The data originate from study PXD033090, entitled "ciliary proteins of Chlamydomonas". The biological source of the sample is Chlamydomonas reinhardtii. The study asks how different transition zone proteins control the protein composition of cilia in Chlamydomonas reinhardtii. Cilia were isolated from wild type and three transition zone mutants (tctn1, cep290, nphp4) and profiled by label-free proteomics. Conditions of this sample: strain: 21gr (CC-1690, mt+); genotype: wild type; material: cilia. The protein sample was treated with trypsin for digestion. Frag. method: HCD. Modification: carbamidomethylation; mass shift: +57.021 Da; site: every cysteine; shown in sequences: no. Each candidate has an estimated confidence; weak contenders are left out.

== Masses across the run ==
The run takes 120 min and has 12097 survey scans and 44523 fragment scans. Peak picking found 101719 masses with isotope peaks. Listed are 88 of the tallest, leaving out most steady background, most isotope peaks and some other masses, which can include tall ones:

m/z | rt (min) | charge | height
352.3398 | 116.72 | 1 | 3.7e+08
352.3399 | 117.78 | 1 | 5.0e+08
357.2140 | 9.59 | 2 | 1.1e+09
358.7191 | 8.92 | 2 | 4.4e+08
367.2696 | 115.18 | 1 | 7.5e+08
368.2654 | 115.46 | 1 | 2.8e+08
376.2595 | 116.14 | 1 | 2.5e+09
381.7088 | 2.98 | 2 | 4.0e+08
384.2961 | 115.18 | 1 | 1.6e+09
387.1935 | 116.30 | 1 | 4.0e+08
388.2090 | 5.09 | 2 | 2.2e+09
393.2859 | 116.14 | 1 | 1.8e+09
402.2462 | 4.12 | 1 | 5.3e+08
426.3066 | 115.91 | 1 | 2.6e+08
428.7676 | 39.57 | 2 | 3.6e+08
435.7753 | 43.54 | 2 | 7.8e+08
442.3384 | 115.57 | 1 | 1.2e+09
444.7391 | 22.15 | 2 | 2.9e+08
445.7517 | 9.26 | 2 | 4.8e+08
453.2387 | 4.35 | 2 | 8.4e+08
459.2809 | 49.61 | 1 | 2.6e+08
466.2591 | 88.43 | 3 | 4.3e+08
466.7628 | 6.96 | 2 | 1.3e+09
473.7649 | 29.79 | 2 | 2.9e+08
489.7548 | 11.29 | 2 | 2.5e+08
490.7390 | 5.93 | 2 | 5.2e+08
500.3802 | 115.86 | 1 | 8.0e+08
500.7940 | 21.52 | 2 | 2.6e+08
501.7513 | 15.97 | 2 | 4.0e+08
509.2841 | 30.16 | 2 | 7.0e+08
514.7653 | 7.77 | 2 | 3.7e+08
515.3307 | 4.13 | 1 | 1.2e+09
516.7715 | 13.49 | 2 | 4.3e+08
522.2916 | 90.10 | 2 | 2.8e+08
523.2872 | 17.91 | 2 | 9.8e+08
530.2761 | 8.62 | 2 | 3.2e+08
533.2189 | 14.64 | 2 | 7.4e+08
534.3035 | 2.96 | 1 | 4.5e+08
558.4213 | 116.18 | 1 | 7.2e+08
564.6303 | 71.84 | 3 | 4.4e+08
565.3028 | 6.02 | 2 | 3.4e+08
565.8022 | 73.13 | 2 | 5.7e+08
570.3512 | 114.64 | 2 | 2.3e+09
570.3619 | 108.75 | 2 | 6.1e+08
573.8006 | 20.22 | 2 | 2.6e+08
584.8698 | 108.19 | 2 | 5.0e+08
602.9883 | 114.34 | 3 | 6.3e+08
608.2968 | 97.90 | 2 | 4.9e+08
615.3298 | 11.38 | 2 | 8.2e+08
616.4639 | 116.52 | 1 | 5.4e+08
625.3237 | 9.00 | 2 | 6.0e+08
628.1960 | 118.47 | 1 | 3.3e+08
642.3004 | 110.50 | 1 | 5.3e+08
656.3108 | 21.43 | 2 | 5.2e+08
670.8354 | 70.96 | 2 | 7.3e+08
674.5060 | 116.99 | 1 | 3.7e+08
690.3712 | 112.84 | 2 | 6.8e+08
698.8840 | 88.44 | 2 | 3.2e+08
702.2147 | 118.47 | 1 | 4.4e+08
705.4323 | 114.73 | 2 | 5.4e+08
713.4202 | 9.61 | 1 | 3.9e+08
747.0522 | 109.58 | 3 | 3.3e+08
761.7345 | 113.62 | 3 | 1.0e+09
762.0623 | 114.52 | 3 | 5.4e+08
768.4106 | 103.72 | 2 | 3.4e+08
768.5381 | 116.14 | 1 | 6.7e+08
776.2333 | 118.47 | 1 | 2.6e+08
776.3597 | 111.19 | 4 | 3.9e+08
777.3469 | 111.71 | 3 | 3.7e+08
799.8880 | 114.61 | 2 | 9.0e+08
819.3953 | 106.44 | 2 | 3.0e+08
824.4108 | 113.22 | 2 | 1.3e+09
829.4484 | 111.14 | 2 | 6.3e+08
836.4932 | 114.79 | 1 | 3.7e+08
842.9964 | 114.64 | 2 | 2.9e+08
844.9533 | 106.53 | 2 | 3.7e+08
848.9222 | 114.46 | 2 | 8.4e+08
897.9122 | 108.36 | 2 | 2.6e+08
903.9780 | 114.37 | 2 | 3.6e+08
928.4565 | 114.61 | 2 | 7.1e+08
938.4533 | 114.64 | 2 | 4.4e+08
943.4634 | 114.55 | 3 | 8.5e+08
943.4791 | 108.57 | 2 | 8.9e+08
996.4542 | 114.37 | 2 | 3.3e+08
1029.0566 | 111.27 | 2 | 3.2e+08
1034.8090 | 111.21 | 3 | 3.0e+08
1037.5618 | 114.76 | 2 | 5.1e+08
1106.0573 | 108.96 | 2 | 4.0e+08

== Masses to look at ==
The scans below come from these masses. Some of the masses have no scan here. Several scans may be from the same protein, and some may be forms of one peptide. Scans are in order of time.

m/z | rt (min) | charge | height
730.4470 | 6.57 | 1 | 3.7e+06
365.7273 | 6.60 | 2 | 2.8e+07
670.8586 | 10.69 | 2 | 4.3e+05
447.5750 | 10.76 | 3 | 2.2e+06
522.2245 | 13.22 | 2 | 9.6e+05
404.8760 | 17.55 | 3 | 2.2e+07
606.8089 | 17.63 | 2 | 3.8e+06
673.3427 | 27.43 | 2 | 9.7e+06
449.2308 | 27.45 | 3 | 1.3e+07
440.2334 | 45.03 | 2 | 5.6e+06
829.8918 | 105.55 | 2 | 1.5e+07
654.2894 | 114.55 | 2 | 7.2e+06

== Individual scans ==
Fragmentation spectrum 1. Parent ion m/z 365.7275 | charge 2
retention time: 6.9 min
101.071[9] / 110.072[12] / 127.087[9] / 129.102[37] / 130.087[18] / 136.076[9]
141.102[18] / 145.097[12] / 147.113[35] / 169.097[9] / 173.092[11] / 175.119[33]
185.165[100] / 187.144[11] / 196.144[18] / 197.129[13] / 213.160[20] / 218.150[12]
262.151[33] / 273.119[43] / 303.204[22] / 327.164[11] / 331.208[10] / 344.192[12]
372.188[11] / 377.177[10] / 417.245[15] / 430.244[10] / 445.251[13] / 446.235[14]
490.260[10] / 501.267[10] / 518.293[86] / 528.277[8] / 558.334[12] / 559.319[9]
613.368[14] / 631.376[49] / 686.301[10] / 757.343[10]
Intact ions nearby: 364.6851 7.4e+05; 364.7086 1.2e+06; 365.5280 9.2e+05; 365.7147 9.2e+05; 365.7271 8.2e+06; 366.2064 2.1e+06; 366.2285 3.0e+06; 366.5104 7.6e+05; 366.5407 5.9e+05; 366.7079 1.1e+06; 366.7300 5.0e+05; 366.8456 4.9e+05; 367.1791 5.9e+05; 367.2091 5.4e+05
Possible peptides: {"VLTNGVK": 0.99}
Protein: Dynein beta chain, flagellar outer arm (ODA4, Q39565)
Peak annotations: 129.102 is y1-H2O | 130.087 is y1-NH3 | 147.113 is y1 | 185.165 is a2 | 213.160 is b2 | 273.119 is internal TNG | 303.204 is y3 | 372.188 is internal TNGV | 417.245 is y4 | 501.267 is y5-NH3 | 518.293 is y5 | 613.368 is y6-H2O | 631.376 is y6

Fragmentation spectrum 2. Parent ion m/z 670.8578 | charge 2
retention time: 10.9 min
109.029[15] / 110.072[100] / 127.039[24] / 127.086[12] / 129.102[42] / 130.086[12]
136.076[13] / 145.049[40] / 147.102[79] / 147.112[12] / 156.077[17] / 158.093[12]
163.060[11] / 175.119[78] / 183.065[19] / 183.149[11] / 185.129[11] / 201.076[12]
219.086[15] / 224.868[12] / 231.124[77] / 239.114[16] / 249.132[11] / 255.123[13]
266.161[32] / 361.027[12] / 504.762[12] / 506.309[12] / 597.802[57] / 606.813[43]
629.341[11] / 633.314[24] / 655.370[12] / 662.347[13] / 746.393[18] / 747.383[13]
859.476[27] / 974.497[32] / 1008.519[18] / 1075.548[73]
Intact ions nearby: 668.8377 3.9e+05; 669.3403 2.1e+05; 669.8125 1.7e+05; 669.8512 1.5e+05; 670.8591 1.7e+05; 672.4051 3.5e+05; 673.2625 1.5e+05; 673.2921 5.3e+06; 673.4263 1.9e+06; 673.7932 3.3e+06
Possible peptides: {"KHTDLLHSYAR": 0.99}
Protein: Dynein beta chain, flagellar outer arm (ODA4, Q39565)
Peak annotations: 110.072 is immonium H | 136.076 is immonium Y | 158.093 is y1-NH3 | 175.119 is y1 | 239.114 is internal HT | 249.132 is b2-NH3 | 266.161 is b2 | 597.802 is y10-H2O^2 | 606.813 is y10^2 | 633.314 is y5 | 662.347 is parent-NH3^2 | 746.393 is y6 | 859.476 is y7 | 974.497 is y8 | 1075.548 is y9

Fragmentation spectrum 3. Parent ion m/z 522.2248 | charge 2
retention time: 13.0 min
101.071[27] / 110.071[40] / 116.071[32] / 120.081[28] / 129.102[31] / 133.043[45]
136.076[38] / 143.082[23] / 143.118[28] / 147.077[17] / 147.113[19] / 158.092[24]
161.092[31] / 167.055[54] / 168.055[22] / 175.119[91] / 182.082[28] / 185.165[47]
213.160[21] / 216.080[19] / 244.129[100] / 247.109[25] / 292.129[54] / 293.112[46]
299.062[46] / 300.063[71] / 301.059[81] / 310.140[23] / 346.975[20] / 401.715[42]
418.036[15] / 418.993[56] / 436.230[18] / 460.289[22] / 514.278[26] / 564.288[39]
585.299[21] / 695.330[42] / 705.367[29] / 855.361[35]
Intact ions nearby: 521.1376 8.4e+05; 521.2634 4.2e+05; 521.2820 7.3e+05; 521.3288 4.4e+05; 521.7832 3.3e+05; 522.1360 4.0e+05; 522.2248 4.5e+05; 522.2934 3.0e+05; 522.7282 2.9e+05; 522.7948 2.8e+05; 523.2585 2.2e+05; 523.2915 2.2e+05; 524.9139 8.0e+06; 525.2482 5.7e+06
Possible peptides: {"STCMQFNR": 0.99}
Protein: Dynein beta chain, flagellar outer arm (ODA4, Q39565)
Peak annotations: 101.071 is immonium Q | 120.081 is immonium F | 133.043 is immonium C(cam) | 158.092 is y1-NH3 | 161.092 is a2 | 175.119 is y1 | 436.230 is y3 | 564.288 is y4 | 695.330 is y5 | 855.361 is y6

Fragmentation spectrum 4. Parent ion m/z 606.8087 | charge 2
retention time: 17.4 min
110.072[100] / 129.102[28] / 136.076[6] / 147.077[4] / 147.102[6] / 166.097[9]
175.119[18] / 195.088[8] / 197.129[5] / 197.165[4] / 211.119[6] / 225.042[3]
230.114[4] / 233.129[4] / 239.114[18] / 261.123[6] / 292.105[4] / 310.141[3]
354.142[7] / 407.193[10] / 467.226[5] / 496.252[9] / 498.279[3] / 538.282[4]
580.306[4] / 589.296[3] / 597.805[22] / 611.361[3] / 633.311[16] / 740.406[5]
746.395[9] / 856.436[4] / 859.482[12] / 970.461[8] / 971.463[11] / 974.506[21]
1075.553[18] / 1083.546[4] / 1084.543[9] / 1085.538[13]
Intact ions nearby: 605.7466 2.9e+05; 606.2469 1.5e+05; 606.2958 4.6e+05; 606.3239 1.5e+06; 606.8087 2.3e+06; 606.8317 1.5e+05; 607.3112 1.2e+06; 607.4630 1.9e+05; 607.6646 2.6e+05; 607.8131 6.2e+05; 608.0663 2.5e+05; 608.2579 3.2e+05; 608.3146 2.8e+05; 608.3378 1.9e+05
Relative to scan 2, the neutral mass is about 128.10 Da lighter. The peaks in common include scan 2's y1, y5, y6, y7, y8 and y9.
Possible peptides: {"HTDLLHSYAR": 0.99}
Protein: Dynein beta chain, flagellar outer arm (ODA4, Q39565)
Peak annotations: 110.072 is immonium H | 136.076 is immonium Y | 175.119 is y1 | 211.119 is a2 | 239.114 is b2 | 354.142 is b3 | 467.226 is b4 | 496.252 is y4 | 538.282 is y9^2 | 580.306 is b5 | 597.805 is parent-H2O^2 | 633.311 is y5 | 746.395 is y6 | 859.482 is y7 | 974.506 is y8 | 1075.553 is y9
Further peaks fit a co-eluting peptide: KLDDELSHVR [z=2] - 498.279 is y4 | 611.361 is y5 | 740.406 is y6 | 970.461 is y8 | 1083.546 is y9

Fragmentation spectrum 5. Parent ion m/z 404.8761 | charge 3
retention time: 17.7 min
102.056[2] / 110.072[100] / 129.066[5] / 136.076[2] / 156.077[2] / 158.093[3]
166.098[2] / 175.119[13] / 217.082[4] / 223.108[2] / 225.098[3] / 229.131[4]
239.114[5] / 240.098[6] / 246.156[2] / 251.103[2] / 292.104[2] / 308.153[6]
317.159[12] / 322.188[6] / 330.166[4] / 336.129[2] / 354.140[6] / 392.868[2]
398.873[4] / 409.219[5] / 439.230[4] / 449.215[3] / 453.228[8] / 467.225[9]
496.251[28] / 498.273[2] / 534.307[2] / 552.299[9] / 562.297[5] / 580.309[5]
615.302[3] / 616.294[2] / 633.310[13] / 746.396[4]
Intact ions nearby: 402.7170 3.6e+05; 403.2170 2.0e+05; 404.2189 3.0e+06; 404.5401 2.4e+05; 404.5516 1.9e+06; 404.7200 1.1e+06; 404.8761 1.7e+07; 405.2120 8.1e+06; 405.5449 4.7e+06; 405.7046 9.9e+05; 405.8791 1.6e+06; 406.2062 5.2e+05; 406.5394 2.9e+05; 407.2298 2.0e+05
Same neutral mass as scan 4, at another charge and at about the same time. Recurring here: scan 4's b2, b3, b4, b5, y1, y4, y5 and y6.
Possible peptides: {"HTDLLHSYAR": 0.99}
Protein: Dynein beta chain, flagellar outer arm (ODA4, Q39565)
Peak annotations: 110.072 is immonium H | 136.076 is immonium Y | 158.093 is y1-NH3 | 175.119 is y1 | 217.082 is internal TD | 223.108 is internal SY-CO | 225.098 is internal HS | 229.131 is y2-NH3 | 239.114 is b2 | 246.156 is y2 | 251.103 is internal SY | 308.153 is y5-H2O^2 | 317.159 is y5^2 | 330.166 is internal TDL | 336.129 is b3-H2O | 354.140 is b3 | 398.873 is parent-H2O^3 | 409.219 is y3 | 439.230 is a4 | 449.215 is b4-H2O | 467.225 is b4 | 496.251 is y4 | 562.297 is b5-H2O | 580.309 is b5 | 615.302 is y5-H2O | 633.310 is y5 | 746.396 is y6

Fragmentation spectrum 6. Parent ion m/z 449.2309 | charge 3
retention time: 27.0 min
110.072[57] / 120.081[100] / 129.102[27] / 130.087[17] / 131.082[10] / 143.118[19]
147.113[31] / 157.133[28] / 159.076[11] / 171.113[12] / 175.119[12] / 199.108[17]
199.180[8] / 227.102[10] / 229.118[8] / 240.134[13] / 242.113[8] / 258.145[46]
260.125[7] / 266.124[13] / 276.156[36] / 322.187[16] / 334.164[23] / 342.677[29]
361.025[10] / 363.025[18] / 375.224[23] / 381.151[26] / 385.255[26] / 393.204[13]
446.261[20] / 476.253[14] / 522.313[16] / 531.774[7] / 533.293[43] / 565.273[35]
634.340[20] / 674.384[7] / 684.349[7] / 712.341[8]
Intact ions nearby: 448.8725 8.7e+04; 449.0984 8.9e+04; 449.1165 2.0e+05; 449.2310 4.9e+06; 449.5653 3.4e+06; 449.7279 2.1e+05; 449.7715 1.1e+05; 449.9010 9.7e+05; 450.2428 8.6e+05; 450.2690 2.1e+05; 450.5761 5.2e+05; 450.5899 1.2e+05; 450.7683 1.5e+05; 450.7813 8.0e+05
Possible peptides: {"AIHQDFTSAVEK": 0.99}
Protein: Dynein beta chain, flagellar outer arm (ODA4, Q39565)
Peak annotations: 110.072 is immonium H | 120.081 is immonium F | 129.102 is y1-H2O | 130.087 is y1-NH3 | 131.082 is internal SA-CO | 143.118 is internal AV-CO | 147.113 is y1 | 157.133 is a2 | 159.076 is internal SA | 171.113 is internal AV | 229.118 is internal VE | 242.113 is internal TSA-H2O | 258.145 is y2-H2O | 260.125 is internal TSA | 266.124 is internal HQ | 276.156 is y2 | 322.187 is b3 | 375.224 is y3 | 381.151 is internal HQD | 446.261 is y4 | 533.293 is y5 | 565.273 is b5 | 634.340 is y6 | 684.349 is a6 | 712.341 is b6

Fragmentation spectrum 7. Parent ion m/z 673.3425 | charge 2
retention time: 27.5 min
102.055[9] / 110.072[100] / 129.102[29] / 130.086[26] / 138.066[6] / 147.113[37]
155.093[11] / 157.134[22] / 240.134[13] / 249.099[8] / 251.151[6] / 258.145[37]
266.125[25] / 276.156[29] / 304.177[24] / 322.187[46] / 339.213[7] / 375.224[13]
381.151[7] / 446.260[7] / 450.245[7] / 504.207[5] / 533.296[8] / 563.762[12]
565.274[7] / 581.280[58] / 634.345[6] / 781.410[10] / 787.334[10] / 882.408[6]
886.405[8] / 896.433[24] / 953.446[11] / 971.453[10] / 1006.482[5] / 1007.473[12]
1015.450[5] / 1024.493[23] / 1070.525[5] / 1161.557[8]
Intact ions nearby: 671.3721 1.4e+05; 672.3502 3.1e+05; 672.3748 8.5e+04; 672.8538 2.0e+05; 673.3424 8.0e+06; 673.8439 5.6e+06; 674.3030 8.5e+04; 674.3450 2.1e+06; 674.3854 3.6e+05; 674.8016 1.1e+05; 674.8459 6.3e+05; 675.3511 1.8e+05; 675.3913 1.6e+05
Same neutral mass as scan 6, at another charge and at about the same time. Recurring here: scan 6's b3, b5, y1, y2, y3, y4, y5 and y6.
Possible peptides: {"AIHQDFTSAVEK": 0.99}
Protein: Dynein beta chain, flagellar outer arm (ODA4, Q39565)
Peak annotations: 102.055 is immonium E | 110.072 is immonium H | 129.102 is y1-H2O | 130.086 is y1-NH3 | 147.113 is y1 | 157.134 is a2 | 251.151 is internal IH | 258.145 is y2-H2O | 266.125 is internal HQ | 276.156 is y2 | 304.177 is b3-H2O | 322.187 is b3 | 375.224 is y3 | 381.151 is internal HQD | 446.260 is y4 | 450.245 is b4 | 533.296 is y5 | 565.274 is b5 | 581.280 is y10^2 | 634.345 is y6 | 781.410 is y7 | 882.408 is b8-H2O | 896.433 is y8 | 953.446 is b9-H2O | 971.453 is b9 | 1006.482 is y9-H2O | 1007.473 is y9-NH3 | 1024.493 is y9 | 1070.525 is b10 | 1161.557 is y10

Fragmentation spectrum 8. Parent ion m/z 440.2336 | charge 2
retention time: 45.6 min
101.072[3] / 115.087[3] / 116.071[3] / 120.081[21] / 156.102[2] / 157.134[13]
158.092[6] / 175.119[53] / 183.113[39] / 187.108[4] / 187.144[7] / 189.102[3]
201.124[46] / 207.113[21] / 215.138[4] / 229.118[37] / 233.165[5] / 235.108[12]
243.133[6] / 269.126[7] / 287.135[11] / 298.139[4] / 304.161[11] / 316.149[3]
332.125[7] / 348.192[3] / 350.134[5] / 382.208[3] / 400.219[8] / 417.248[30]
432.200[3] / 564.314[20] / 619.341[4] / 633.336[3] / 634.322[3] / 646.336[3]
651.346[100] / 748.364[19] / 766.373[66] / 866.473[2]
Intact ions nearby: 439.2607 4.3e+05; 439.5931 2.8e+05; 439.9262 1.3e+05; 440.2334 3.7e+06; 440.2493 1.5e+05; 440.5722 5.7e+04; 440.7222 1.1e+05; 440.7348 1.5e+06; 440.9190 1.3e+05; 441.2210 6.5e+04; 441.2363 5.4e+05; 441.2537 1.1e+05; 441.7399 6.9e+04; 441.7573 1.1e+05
Possible peptides: {"LDSFLER": 0.99}
Protein: Dynein beta chain, flagellar outer arm (ODA4, Q39565)
Peak annotations: 120.081 is immonium F | 158.092 is y1-NH3 | 175.119 is y1 | 201.124 is a2 | 207.113 is internal SF-CO | 215.138 is internal LE-CO | 229.118 is b2 | 235.108 is internal SF | 243.133 is internal LE | 287.135 is y2-NH3 | 298.139 is b3-H2O | 304.161 is y2 | 316.149 is b3 | 332.125 is internal DSF-H2O | 348.192 is internal SFL | 350.134 is internal DSF | 400.219 is y3-NH3 | 417.248 is y3 | 564.314 is y4 | 633.336 is y5-H2O | 634.322 is y5-NH3 | 651.346 is y5 | 748.364 is y6-H2O | 766.373 is y6

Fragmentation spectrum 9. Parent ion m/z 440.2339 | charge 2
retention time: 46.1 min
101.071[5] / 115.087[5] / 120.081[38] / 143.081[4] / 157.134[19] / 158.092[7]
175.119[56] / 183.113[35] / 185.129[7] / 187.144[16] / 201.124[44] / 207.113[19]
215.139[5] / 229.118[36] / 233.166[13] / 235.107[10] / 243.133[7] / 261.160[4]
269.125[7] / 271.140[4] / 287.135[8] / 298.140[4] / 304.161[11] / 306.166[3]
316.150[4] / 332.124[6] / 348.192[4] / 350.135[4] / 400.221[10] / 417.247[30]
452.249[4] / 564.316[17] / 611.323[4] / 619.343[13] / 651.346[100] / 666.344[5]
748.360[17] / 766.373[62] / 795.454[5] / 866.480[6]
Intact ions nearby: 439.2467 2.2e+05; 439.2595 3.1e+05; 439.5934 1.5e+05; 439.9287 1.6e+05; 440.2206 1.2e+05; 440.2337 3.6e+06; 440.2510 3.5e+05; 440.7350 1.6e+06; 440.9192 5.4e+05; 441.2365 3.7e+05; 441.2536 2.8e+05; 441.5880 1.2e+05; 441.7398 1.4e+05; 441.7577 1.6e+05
Same precursor as scan 8. Shared peaks include scan 8's b2, b3, y1, y2, y3, y4, y5 and y6.
Possible peptides: {"LDSFLER": 0.99}
Protein: Dynein beta chain, flagellar outer arm (ODA4, Q39565)
Peak annotations: 120.081 is immonium F | 158.092 is y1-NH3 | 175.119 is y1 | 201.124 is a2 | 207.113 is internal SF-CO | 215.139 is internal LE-CO | 229.118 is b2 | 233.166 is internal FL-CO | 235.107 is internal SF | 243.133 is internal LE | 261.160 is internal FL | 287.135 is y2-NH3 | 298.140 is b3-H2O | 304.161 is y2 | 316.150 is b3 | 332.124 is internal DSF-H2O | 348.192 is internal SFL | 350.135 is internal DSF | 400.221 is y3-NH3 | 417.247 is y3 | 564.316 is y4 | 651.346 is y5 | 748.360 is y6-H2O | 766.373 is y6

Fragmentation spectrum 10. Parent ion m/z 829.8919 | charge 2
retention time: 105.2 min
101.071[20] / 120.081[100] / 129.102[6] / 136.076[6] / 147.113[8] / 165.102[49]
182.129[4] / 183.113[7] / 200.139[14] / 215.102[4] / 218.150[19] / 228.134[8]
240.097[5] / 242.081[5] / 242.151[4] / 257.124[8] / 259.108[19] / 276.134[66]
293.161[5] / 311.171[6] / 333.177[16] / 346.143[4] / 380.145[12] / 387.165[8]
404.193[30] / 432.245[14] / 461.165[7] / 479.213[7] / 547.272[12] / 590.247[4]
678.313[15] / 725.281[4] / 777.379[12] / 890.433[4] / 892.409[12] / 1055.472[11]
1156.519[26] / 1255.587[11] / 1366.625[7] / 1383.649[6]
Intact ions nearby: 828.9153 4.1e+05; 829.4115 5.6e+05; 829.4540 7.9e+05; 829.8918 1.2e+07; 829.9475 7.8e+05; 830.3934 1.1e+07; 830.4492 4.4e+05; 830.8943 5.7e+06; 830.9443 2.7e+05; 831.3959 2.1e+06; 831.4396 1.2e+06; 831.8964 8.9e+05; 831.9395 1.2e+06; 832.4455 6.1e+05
Possible peptides: {"FQQVTYDVMDVDAK": 0.99}
Protein: Dynein beta chain, flagellar outer arm (ODA4, Q39565)
Peak annotations: 101.071 is immonium Q | 120.081 is immonium F | 129.102 is y1-H2O | 136.076 is immonium Y | 147.113 is y1 | 200.139 is y2-H2O | 215.102 is internal DV | 218.150 is y2 | 228.134 is internal QV | 257.124 is internal QQ | 259.108 is b2-NH3 | 276.134 is b2 | 333.177 is y3 | 346.143 is internal DVM | 380.145 is internal TYD | 387.165 is b3-NH3 | 404.193 is b3 | 432.245 is y4 | 479.213 is internal VTYD | 547.272 is y5 | 678.313 is y6 | 777.379 is y7 | 892.409 is y8 | 1055.472 is y9 | 1156.519 is y10 | 1255.587 is y11 | 1366.625 is y12-NH3 | 1383.649 is y12

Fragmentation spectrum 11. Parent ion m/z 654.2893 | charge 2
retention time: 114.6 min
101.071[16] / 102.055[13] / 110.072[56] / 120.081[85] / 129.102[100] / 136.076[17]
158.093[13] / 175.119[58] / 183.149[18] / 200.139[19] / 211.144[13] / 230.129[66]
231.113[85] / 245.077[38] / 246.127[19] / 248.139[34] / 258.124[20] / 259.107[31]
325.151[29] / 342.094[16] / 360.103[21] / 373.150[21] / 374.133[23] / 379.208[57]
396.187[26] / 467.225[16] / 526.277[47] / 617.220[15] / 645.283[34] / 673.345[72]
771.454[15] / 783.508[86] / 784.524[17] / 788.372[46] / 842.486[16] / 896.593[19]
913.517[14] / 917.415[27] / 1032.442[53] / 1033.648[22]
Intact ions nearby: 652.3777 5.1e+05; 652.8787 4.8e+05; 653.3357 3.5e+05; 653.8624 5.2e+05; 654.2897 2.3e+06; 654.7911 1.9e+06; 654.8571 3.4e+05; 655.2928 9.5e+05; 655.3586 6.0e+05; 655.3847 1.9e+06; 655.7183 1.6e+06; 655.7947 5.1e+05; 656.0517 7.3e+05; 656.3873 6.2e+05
Possible peptides: {"QFDEDFFGFR": 0.99}
Protein: Dynein beta chain, flagellar outer arm (ODA4, Q39565)
Peak annotations: 101.071 is a1 | 102.055 is immonium E | 120.081 is immonium F | 158.093 is y1-NH3 | 175.119 is y1 | 245.077 is internal DE | 248.139 is a2 | 258.124 is b2-H2O | 259.107 is b2-NH3 | 342.094 is internal DED-H2O | 360.103 is internal DED | 373.150 is b3-H2O | 374.133 is b3-NH3 | 379.208 is y3 | 526.277 is y4 | 617.220 is b5-H2O | 645.283 is parent-H2O^2 | 673.345 is y5 | 788.372 is y6 | 917.415 is y7 | 1032.442 is y8

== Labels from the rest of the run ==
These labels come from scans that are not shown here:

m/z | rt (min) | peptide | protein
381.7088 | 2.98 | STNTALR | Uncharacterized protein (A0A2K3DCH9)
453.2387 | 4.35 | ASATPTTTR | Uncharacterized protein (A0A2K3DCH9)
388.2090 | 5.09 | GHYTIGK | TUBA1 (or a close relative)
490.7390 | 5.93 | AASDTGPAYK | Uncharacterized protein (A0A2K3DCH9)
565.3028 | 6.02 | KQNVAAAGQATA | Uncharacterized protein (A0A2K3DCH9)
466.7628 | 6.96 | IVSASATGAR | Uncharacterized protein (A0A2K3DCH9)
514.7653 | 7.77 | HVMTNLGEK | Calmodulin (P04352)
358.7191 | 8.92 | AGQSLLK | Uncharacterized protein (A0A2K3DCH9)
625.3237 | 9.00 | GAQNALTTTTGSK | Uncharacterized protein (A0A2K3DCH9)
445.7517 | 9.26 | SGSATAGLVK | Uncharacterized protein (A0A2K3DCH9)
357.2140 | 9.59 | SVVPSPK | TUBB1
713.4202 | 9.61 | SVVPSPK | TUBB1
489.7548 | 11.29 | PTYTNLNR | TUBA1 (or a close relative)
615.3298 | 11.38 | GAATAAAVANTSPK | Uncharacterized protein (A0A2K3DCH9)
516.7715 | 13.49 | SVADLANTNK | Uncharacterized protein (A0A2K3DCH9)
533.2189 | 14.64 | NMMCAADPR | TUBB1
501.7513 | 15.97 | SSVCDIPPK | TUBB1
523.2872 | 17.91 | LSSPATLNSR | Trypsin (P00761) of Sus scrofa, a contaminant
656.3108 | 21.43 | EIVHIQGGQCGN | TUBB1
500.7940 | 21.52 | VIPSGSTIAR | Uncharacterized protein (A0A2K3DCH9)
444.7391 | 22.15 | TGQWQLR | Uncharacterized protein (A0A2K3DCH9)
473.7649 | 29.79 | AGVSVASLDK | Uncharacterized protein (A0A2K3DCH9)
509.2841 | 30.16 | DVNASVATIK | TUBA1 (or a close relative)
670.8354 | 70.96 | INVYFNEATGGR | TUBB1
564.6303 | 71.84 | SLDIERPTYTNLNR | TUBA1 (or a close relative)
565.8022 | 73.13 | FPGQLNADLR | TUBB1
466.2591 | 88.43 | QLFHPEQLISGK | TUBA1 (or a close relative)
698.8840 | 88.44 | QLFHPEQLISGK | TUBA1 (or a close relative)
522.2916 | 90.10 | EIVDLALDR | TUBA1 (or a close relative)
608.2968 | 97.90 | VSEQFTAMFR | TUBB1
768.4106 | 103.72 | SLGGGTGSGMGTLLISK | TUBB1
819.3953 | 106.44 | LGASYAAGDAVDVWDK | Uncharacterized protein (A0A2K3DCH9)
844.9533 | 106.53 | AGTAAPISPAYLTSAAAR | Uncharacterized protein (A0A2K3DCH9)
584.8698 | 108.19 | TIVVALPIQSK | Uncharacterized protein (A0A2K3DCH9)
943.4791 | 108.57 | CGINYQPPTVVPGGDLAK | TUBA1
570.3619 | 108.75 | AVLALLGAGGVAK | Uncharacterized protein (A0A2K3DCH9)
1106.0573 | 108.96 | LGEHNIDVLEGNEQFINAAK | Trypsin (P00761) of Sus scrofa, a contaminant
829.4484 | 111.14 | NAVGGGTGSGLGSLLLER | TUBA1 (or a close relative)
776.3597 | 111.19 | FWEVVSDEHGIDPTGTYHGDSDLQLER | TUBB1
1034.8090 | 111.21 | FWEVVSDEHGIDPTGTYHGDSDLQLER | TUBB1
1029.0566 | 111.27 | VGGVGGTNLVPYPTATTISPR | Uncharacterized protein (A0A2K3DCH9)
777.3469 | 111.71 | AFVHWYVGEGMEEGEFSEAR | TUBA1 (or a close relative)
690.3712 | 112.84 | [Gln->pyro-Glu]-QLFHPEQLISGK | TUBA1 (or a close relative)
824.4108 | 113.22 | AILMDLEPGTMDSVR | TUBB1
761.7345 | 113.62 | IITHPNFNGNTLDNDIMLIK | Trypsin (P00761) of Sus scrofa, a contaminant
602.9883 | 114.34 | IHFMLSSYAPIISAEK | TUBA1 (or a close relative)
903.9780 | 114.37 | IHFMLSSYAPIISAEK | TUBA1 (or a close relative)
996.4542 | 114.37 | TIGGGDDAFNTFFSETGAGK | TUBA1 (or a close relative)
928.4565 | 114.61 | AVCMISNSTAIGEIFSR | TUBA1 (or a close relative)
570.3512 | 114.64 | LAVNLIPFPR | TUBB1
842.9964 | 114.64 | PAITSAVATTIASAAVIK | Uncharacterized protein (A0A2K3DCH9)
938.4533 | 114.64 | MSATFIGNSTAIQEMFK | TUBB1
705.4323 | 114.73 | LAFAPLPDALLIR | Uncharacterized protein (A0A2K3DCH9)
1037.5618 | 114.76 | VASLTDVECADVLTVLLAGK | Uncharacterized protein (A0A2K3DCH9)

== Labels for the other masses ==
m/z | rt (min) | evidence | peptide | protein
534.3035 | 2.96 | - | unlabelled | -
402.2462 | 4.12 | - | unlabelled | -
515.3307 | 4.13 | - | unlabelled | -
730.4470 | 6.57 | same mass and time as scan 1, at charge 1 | VLTNGVK | ODA4
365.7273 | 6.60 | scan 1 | VLTNGVK | ODA4
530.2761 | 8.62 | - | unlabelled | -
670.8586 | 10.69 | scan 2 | KHTDLLHSYAR | ODA4
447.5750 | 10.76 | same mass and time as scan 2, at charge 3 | KHTDLLHSYAR | ODA4
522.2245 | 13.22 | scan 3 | STCMQFNR | ODA4
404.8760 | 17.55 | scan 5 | HTDLLHSYAR | ODA4
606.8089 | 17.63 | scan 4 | HTDLLHSYAR | ODA4
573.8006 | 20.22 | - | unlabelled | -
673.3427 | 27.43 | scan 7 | AIHQDFTSAVEK | ODA4
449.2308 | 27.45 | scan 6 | AIHQDFTSAVEK | ODA4
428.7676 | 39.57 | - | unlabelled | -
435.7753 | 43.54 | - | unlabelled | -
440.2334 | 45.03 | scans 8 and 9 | LDSFLER | ODA4
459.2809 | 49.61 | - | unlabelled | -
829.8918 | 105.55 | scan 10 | FQQVTYDVMDVDAK | ODA4
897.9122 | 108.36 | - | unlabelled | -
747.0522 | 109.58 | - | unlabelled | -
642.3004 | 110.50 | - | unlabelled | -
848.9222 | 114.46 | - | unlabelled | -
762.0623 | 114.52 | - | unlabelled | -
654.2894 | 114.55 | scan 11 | QFDEDFFGFR | ODA4
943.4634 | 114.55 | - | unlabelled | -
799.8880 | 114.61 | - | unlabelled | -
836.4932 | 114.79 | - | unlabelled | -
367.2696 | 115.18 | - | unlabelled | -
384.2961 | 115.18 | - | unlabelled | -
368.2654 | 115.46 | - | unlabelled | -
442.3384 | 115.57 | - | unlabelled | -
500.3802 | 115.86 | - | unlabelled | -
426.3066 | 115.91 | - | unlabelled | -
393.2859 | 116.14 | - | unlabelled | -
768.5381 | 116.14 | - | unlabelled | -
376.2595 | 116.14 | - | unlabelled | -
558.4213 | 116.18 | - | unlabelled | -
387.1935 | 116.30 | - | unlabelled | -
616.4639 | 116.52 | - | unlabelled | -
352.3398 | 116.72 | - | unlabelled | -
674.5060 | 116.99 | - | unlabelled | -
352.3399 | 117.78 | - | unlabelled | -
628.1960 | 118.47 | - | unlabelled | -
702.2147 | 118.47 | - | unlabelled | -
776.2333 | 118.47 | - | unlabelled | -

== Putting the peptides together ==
- Scans 1, 2, 3, 4, 5, 6, 7, 8, 9, 10 and 11: 8 peptides of Dynein beta chain, flagellar outer arm (ODA4, Q39565). These scans cover residues 421-427, 436-443, 456-498 and 548-558 of its 4568 residues.